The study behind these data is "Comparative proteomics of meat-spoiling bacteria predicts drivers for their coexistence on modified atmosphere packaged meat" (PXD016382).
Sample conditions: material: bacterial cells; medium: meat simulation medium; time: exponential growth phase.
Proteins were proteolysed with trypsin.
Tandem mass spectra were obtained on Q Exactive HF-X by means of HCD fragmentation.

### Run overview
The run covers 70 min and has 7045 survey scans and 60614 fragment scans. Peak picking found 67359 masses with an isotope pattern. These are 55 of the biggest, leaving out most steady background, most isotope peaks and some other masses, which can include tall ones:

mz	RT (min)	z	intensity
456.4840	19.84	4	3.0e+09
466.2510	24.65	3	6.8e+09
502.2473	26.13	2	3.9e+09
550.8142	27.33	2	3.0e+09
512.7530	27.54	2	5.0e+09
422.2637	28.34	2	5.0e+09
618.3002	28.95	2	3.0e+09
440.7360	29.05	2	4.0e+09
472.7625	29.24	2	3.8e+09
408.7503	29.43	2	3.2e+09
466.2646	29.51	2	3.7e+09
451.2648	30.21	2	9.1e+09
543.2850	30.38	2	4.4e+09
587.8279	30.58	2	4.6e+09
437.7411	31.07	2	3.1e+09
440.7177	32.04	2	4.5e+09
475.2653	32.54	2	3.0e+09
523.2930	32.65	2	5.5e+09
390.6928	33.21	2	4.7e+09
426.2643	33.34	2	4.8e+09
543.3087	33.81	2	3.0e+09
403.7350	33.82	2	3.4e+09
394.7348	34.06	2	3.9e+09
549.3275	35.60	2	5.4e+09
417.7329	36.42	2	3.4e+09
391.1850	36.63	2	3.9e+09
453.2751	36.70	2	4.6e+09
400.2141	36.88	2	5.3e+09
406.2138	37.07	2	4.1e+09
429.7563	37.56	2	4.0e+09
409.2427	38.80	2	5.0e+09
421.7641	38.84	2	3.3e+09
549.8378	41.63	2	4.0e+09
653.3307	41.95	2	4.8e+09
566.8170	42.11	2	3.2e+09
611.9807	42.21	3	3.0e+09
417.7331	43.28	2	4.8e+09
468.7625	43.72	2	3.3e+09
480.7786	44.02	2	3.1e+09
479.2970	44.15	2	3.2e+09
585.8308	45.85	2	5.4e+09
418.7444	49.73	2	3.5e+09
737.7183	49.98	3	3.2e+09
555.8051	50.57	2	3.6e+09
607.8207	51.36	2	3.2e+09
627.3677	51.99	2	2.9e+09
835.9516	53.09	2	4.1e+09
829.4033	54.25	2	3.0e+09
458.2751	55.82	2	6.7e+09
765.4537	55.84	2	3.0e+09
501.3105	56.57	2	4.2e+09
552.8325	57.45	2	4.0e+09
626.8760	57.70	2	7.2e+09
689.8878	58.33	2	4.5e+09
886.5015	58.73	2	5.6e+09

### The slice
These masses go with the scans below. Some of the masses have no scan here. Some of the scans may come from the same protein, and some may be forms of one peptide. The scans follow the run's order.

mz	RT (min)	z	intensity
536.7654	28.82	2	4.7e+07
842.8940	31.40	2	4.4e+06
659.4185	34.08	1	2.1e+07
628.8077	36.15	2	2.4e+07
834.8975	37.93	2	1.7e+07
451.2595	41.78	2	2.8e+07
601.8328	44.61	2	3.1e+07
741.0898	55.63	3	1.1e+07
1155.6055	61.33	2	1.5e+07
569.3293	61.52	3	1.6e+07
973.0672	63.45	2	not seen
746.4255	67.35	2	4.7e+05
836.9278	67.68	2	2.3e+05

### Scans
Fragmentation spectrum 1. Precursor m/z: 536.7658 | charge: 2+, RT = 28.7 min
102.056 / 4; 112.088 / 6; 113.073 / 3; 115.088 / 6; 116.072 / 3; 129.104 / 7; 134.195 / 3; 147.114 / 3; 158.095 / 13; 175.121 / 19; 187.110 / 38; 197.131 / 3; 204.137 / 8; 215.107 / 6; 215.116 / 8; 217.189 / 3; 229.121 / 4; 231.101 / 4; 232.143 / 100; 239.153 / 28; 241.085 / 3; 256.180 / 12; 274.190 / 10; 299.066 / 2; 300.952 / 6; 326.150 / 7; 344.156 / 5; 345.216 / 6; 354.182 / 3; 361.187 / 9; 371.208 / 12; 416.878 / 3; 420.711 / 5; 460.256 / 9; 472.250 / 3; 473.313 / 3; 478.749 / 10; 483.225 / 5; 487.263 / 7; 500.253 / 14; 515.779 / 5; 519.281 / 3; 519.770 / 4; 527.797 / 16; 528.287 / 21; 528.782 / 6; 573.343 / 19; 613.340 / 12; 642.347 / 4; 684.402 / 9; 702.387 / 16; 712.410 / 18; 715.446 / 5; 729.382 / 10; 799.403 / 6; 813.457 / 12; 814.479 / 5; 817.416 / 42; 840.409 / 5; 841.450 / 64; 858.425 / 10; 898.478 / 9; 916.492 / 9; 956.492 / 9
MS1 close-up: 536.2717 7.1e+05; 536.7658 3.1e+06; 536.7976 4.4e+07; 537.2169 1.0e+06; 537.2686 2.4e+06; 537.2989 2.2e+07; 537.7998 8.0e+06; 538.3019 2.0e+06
Explained peaks: 102.056 = Imm-E | 129.104 = y1-18 | 147.114 = y1 | 187.110 = a2 | 204.137 = y2 | 215.107 = b2 | 420.711 = y8-18^2 | 642.347 = y6 | 729.382 = y7 | 840.409 = y8-18 | 858.425 = y8
Interpretation: DVESGHMIGK (confidence 90%)
Apparently also in the isolation window: VRDELVEGR [z=2] - 175.121 = y1 | 232.143 = y2 | 256.180 = b2 | 361.187 = y3 | 371.208 = b3 | 460.256 = y4 | 500.253 = b4 | 573.343 = y5 | 613.340 = b5 | 702.387 = y6 | 712.410 = b6 | 817.416 = y7 | 841.450 = b7 | 898.478 = b8

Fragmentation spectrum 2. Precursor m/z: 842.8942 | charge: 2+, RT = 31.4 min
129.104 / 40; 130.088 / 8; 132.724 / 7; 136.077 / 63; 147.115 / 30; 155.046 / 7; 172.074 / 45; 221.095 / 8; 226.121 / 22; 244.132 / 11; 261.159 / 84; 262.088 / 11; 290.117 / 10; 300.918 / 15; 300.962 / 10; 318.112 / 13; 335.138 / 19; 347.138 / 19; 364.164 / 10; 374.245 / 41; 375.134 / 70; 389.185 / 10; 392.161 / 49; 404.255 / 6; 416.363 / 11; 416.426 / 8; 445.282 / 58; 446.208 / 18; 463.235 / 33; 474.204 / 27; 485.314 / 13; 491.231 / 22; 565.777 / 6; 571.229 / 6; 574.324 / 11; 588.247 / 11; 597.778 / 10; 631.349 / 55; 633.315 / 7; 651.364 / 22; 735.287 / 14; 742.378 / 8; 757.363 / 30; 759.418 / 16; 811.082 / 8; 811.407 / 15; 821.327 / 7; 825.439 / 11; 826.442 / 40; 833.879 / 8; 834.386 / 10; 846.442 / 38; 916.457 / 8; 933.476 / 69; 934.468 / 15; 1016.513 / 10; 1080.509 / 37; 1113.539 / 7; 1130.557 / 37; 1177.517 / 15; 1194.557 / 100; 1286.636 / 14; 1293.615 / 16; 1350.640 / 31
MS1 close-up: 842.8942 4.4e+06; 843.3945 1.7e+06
Explained peaks: 129.104 = y1-18 | 130.088 = y1-17 | 136.077 = Imm-Y | 147.115 = y1 | 155.046 = b2-17 | 172.074 = b2 | 221.095 = YG internal | 244.132 = y2-17 | 261.159 = y2 | 262.088 = NM[+15.9949] internal | 318.112 = b3-17 | 335.138 = b3 | 364.164 = a4 | 374.245 = y3 | 375.134 = b4-17 | 392.161 = b4 | 445.282 = y4 | 463.235 = a5 | 474.204 = b5-17 | 491.231 = b5 | 574.324 = y5 | 588.247 = b6-17 | 597.778 = y11^2 | 631.349 = y6 | 735.287 = b7-17 | 742.378 = y7-17 | 757.363 = y14^2 | 821.327 = b8-18 | 834.386 = parent-17^2 | 846.442 = y8 | 933.476 = y9 | 1016.513 = y10-64 | 1080.509 = y10 | 1130.557 = y11-64 | 1194.557 = y11 | 1293.615 = y12 | 1350.640 = y13
Interpretation: GNYGVNM[+15.9949]SSQGEALNK (confidence 99%)

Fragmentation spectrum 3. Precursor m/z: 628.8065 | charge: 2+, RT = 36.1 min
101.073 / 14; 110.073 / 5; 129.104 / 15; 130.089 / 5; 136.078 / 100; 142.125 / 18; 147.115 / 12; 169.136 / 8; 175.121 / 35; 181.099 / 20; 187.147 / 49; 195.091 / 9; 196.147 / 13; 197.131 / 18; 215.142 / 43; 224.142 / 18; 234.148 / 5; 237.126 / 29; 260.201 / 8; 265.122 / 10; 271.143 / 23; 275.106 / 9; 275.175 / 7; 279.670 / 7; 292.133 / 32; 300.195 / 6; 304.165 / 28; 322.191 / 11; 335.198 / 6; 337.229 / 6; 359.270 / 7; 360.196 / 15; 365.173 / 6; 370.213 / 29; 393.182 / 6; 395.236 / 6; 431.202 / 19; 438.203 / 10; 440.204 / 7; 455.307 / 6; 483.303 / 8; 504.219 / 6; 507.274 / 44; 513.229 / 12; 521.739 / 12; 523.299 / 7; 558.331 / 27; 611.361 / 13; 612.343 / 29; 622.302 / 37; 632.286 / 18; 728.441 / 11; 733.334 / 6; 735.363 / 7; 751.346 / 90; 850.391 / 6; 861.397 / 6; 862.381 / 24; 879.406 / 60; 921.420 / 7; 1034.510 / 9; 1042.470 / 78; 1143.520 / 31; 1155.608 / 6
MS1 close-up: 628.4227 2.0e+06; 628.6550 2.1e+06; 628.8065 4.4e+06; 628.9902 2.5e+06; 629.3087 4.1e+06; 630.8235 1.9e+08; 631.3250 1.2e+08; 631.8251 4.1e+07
Explained peaks: 101.073 = Imm-Q | 136.078 = Imm-Y | 175.121 = y1 | 187.147 = a2 | 197.131 = b2-18 | 215.142 = b2 | 237.126 = TY-28 internal | 265.122 = TY internal | 292.133 = YQ internal | 322.191 = y2 | 360.196 = b3-18 | 393.182 = TYQ internal | 431.202 = y7-18^2 | 440.204 = y7^2 | 507.274 = y4 | 513.229 = y8-17^2 | 521.739 = y8^2 | 622.302 = y5 | 733.334 = y6-18 | 751.346 = y6 | 861.397 = y7-18 | 862.381 = y7-17 | 879.406 = y7 | 1042.470 = y8 | 1143.520 = y9
Interpretation: ITYQEDGQFR (confidence 99%)

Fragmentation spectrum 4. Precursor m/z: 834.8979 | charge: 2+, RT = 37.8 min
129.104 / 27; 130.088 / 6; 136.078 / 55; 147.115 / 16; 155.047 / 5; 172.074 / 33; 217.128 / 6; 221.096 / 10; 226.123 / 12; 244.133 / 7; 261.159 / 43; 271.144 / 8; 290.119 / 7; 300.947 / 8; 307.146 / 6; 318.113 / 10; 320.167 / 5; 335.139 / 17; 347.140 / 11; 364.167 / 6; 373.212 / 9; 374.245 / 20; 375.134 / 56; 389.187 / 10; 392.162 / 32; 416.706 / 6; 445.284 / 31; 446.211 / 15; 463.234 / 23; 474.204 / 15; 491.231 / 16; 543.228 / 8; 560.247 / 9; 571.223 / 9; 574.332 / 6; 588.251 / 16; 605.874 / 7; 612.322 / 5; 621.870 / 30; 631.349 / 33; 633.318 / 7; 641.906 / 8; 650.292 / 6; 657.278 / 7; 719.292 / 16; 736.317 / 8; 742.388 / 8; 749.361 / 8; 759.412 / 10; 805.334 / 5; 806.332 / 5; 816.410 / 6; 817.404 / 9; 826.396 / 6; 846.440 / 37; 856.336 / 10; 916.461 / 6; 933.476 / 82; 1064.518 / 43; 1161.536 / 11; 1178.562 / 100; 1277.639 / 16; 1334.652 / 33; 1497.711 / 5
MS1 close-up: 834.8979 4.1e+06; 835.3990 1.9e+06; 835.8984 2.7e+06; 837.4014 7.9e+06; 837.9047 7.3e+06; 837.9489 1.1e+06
Relative to scan 2, this peptide measures about 15.99 Da lighter. Shared peaks include that scan's y1, y2, y3, y4, y5, y6, y8 and y9. Moved by the same mass, divided by the ion's charge: scan 2's y10 to 1064.518, y11 to 1178.562, y12 to 1277.639, y13 to 1334.652, y14^2 to 749.361.
Explained peaks: 129.104 = y1-18 | 130.088 = y1-17 | 136.078 = Imm-Y | 147.115 = y1 | 155.047 = b2-17 | 172.074 = b2 | 221.096 = YG internal | 244.133 = y2-17 | 261.159 = y2 | 271.144 = GVN internal | 307.146 = a3 | 318.113 = b3-17 | 320.167 = YGV internal | 335.139 = b3 | 364.167 = a4 | 374.245 = y3 | 375.134 = b4-17 | 392.162 = b4 | 445.284 = y4 | 463.234 = a5 | 474.204 = b5-17 | 491.231 = b5 | 574.332 = y5 | 588.251 = b6-17 | 631.349 = y6 | 719.292 = b7-17 | 736.317 = b7 | 742.388 = y7-17 | 749.361 = y14^2 | 759.412 = y7 | 805.334 = b8-18 | 806.332 = b8-17 | 846.440 = y8 | 933.476 = y9 | 1064.518 = y10 | 1161.536 = y11-17 | 1178.562 = y11 | 1277.639 = y12 | 1334.652 = y13 | 1497.711 = y14
Interpretation: GNYGVNMSSQGEALNK (confidence 99%)

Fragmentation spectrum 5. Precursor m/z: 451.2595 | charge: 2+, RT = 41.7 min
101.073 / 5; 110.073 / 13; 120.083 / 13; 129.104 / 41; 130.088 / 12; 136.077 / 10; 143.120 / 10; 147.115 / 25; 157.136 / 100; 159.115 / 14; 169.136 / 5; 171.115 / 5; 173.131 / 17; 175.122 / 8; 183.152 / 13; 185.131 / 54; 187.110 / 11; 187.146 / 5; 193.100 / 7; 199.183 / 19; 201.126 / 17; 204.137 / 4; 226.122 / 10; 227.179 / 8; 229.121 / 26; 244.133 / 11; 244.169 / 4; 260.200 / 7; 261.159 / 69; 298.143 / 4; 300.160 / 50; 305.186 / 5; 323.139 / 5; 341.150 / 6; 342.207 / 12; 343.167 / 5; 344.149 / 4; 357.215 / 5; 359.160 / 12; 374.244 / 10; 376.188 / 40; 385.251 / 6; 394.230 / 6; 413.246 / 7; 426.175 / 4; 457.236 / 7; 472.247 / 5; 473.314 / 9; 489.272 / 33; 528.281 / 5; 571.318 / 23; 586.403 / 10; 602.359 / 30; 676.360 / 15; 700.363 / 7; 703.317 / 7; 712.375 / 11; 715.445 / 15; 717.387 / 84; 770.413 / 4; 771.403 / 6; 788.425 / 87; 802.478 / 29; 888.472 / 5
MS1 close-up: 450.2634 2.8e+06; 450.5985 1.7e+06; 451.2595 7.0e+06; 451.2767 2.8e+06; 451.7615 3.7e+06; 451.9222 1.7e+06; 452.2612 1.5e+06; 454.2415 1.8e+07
Explained peaks: 129.104 = y1-18 | 130.088 = y1-17 | 147.115 = y1 | 157.136 = a2 | 185.131 = b2 | 199.183 = LL-28 internal | 201.126 = DL-28 internal | 227.179 = LL internal | 229.121 = DL internal | 244.133 = y2-17 | 261.159 = y2 | 300.160 = b3 | 342.207 = DLL internal | 343.167 = LDN internal | 359.160 = y3-17 | 376.188 = y3 | 385.251 = a4 | 413.246 = b4 | 457.236 = DLLD internal | 472.247 = y4-17 | 489.272 = y4 | 602.359 = y5 | 700.363 = y6-17 | 717.387 = y6 | 770.413 = y7-18 | 771.403 = y7-17 | 788.425 = y7
Interpretation: IADLLDNK (confidence 99%)

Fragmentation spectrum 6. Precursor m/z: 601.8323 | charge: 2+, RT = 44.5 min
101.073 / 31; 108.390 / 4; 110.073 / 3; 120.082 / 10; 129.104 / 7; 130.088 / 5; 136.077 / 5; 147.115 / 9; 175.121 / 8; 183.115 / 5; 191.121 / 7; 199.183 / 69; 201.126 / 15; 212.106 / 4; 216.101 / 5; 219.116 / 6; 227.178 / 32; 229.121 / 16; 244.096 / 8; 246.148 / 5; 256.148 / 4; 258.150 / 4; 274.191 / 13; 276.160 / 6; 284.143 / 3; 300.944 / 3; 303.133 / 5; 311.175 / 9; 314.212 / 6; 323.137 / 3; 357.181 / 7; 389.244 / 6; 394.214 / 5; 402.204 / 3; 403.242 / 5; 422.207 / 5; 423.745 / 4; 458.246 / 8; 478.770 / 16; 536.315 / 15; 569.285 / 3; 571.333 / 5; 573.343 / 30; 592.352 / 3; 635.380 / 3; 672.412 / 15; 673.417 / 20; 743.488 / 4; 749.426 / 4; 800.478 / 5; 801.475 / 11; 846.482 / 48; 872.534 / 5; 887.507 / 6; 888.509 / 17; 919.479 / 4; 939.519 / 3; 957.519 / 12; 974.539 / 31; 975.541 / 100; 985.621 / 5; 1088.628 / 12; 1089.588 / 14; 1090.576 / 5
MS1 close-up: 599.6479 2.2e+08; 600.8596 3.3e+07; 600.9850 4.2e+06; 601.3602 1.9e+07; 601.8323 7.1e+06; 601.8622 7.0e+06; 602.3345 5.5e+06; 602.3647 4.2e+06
Explained peaks: 101.073 = Imm-Q | 120.082 = Imm-F | 129.104 = y1-18 | 130.088 = y1-17 | 147.115 = y1 | 201.126 = a2 | 229.121 = b2 | 258.150 = y2-18 | 276.160 = y2 | 311.175 = PNV internal | 357.181 = b3 | 389.244 = y3 | 423.745 = y7^2 | 458.246 = PNVF internal | 478.770 = y8-18^2 | 536.315 = y4 | 571.333 = PNVFI internal | 635.380 = y5 | 749.426 = y6 | 846.482 = y7 | 957.519 = y8-17 | 974.539 = y8
Interpretation: IDQPNVFIEK (confidence 99%)

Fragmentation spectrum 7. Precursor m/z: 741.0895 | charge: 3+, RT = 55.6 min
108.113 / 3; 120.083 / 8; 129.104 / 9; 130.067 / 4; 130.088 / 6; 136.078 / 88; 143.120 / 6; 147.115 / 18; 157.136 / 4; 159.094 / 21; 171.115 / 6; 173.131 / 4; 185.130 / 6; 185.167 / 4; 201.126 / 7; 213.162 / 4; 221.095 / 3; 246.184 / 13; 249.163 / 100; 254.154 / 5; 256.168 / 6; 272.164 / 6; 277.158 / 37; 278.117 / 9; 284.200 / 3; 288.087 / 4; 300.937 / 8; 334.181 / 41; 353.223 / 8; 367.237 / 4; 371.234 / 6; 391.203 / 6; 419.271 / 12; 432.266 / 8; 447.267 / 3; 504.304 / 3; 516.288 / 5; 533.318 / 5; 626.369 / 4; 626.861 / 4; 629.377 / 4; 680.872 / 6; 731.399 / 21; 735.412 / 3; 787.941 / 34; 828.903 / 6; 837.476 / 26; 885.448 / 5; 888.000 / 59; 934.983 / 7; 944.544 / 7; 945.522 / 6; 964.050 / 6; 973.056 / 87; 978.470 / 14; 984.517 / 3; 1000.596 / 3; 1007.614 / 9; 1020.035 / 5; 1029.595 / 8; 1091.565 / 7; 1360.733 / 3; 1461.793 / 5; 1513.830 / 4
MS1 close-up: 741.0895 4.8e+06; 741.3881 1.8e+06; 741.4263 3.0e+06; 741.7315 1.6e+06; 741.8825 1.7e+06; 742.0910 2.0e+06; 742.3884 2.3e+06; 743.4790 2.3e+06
Explained peaks: 129.104 = y1-18 | 130.088 = y1-17 | 136.078 = Imm-Y | 143.120 = LG-28 internal | 147.115 = y1 | 159.094 = Imm-W | 171.115 = LG internal | 173.131 = TV-28 internal | 185.167 = VI-28 internal | 201.126 = TV internal | 213.162 = VI internal | 246.184 = y2 | 249.163 = a2 | 254.154 = GLT-18 internal | 272.164 = GLT internal | 277.158 = b2 | 284.200 = LGL internal | 334.181 = b3 | 371.234 = GLTV internal | 419.271 = a4 | 432.266 = y3 | 447.267 = b4 | 516.288 = y4-17 | 533.318 = y4 | 629.377 = b6-18 | 680.872 = y12^2 | 731.399 = y13^2 | 735.412 = parent-17^3 | 787.941 = y14^2 | 837.476 = y15^2 | 888.000 = y16^2 | 944.544 = y17^2 | 945.522 = y8 | 964.050 = y18-18^2 | 973.056 = y18^2 | 1029.595 = y19^2 | 1360.733 = y12 | 1461.793 = y13
Interpretation: YLGLTVITTASRPESVTWVK (confidence 99%)

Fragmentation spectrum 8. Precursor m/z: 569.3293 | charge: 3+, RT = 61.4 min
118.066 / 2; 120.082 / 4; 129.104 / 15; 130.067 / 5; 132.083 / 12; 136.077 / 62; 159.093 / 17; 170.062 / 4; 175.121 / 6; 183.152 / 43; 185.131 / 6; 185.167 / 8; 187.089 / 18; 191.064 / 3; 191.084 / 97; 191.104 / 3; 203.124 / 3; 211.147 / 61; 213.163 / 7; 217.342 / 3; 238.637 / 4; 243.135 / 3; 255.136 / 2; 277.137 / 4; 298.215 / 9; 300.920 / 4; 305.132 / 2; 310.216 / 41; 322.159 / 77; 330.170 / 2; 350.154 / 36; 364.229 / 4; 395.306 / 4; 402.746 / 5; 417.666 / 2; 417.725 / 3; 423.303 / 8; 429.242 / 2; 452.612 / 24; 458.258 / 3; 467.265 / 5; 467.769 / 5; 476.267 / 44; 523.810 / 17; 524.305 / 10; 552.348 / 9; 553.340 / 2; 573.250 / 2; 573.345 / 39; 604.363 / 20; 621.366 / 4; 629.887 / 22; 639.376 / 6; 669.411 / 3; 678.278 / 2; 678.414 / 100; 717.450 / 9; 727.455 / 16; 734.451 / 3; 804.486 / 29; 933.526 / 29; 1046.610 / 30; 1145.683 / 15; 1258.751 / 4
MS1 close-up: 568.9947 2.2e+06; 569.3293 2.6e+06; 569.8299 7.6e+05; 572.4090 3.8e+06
Explained peaks: 120.082 = Imm-F | 136.077 = Imm-Y | 159.093 = Imm-W | 175.121 = y1 | 183.152 = PL-28 internal | 185.167 = LV-28 internal | 211.147 = PL internal | 213.163 = LV internal | 238.637 = y4^2 | 243.135 = LE internal | 310.216 = PLV internal | 322.159 = a2 | 330.170 = LES internal | 350.154 = b2 | 402.746 = y7^2 | 423.303 = PLVL internal | 429.242 = VLES internal | 452.612 = y12^3 | 458.258 = y8-18^2 | 467.265 = y8^2 | 467.769 = y8^2+i | 476.267 = y4 | 523.810 = y9^2 | 552.348 = PLVLE internal | 573.345 = y10^2 | 604.363 = y5 | 629.887 = y11^2 | 639.376 = PLVLES internal | 669.411 = y12-18^2 | 678.414 = y12^2 | 717.450 = y6 | 804.486 = y7 | 933.526 = y8 | 1046.610 = y9 | 1145.683 = y10
Interpretation: YWPLVLESIKPFGR selected as M+1 (confidence 98%)

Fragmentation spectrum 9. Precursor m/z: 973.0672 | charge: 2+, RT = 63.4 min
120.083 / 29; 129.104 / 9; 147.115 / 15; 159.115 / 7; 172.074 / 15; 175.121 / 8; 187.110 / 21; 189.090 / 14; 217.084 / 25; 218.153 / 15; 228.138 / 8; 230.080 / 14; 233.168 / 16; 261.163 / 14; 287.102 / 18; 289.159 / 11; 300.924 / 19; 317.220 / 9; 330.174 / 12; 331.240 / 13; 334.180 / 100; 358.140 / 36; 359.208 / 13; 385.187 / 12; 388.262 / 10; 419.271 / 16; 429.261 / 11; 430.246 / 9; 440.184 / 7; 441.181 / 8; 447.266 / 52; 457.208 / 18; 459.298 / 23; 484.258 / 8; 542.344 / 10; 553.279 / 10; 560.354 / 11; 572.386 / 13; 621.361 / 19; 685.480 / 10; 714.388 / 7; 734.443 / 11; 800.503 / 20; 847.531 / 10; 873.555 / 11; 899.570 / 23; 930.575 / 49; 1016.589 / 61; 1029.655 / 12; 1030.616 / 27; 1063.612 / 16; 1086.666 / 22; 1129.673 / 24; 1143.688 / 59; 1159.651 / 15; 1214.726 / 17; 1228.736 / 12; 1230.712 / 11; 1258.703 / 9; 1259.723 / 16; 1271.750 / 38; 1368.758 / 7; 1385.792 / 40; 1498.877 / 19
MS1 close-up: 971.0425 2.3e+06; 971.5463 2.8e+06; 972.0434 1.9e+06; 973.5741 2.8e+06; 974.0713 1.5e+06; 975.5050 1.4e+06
Explained peaks: 120.083 = Imm-F | 129.104 = y1-18 | 147.115 = y1 | 159.115 = a2 | 172.074 = NG internal | 187.110 = b2 | 189.090 = ST internal | 218.153 = y2 | 228.138 = LN internal | 233.168 = FI-28 internal | 261.163 = FI internal | 331.240 = y3 | 334.180 = b3 | 419.271 = a4 | 447.266 = b4 | 459.298 = y4 | 542.344 = b5-18 | 560.354 = b5 | 572.386 = y5 | 714.388 = b7-17 | 873.555 = y8 | 930.575 = y9 | 1086.666 = y11 | 1143.688 = y12 | 1214.726 = y13 | 1271.750 = y14 | 1368.758 = y15-17 | 1385.792 = y15 | 1498.877 = y16
Interpretation: SVFILNGAGGVGSTLIQLAK (confidence 90%)

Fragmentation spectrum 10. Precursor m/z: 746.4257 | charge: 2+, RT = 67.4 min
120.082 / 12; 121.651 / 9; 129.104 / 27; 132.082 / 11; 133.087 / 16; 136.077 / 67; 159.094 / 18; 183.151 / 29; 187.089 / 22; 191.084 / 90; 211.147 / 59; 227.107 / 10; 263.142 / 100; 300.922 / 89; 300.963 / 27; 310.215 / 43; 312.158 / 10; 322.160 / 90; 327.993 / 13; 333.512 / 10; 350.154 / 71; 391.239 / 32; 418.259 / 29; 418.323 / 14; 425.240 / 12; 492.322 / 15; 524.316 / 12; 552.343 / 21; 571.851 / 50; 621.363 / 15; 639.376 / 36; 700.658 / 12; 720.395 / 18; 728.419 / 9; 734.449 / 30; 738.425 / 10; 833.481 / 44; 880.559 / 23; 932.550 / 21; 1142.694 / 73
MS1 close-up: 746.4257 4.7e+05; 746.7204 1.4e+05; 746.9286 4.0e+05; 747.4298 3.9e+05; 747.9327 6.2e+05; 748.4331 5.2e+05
Explained peaks: 120.082 = Imm-F | 136.077 = Imm-Y | 159.094 = Imm-W | 183.151 = PL-28 internal | 211.147 = PL internal | 263.142 = y2 | 310.215 = PLV internal | 322.160 = a2 | 350.154 = b2 | 391.239 = y3 | 552.343 = PLVLE internal | 571.851 = y10^2 | 639.376 = PLVLES internal | 720.395 = y6 | 833.481 = y7 | 932.550 = y8 | 1142.694 = y10
Interpretation: YWPLVLESIKPF (confidence 99%)

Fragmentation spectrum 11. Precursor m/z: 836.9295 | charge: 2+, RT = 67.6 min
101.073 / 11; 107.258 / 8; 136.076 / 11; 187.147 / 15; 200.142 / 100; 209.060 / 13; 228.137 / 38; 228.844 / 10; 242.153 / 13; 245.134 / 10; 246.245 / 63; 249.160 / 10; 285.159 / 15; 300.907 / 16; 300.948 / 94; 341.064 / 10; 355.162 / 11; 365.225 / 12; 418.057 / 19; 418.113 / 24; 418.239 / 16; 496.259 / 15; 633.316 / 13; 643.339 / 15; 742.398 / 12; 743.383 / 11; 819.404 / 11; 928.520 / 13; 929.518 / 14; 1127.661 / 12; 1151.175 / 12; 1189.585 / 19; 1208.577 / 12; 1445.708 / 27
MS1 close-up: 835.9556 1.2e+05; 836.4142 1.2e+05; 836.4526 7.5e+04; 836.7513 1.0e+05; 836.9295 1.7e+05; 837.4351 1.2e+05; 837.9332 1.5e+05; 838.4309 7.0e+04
Explained peaks: 101.073 = Imm-Q | 200.142 = a2 | 228.137 = b2 | 242.153 = IGA internal | 285.159 = b3 | 365.225 = y3 | 496.259 = y4 | 643.339 = y5 | 742.398 = y6 | 1189.585 = y9 | 1445.708 = y12
Interpretation: NIGAQFNWVFMFAK (confidence 99%)

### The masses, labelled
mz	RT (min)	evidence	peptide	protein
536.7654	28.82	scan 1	DVESGHMIGK	Zinc-type alcohol dehydrogenase-like protein (A0ABM9V0I3)
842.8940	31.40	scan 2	GNYGVNM[+15.9949]SSQGEALNK	Zinc-type alcohol dehydrogenase-like protein (A0ABM9V0I3)
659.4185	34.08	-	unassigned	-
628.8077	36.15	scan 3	ITYQEDGQFR	Zinc-type alcohol dehydrogenase-like protein (A0ABM9V0I3)
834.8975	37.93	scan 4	GNYGVNMSSQGEALNK	Zinc-type alcohol dehydrogenase-like protein (A0ABM9V0I3)
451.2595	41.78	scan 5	IADLLDNK	Zinc-type alcohol dehydrogenase-like protein (A0ABM9V0I3)
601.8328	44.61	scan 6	IDQPNVFIEK	Zinc-type alcohol dehydrogenase-like protein (A0ABM9V0I3)
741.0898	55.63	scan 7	YLGLTVITTASRPESVTWVK	Zinc-type alcohol dehydrogenase-like protein (A0ABM9V0I3)
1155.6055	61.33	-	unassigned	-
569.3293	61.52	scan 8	YWPLVLESIKPFGR selected as M+1	Zinc-type alcohol dehydrogenase-like protein (A0ABM9V0I3)
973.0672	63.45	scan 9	SVFILNGAGGVGSTLIQLAK	a variant or close relative of Zinc-type alcohol dehydrogenase-like protein (A0ABM9V0I3)
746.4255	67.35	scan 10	YWPLVLESIKPF	Zinc-type alcohol dehydrogenase-like protein (A0ABM9V0I3)
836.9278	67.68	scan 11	NIGAQFNWVFMFAK	Zinc-type alcohol dehydrogenase-like protein (A0ABM9V0I3)

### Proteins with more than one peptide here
- Scans 1, 2, 3, 4, 5, 6, 7, 8, 9, 10 and 11: 10 peptides of Zinc-type alcohol dehydrogenase-like protein (C122C_1224, A0ABM9V0I3) or of its close relatives.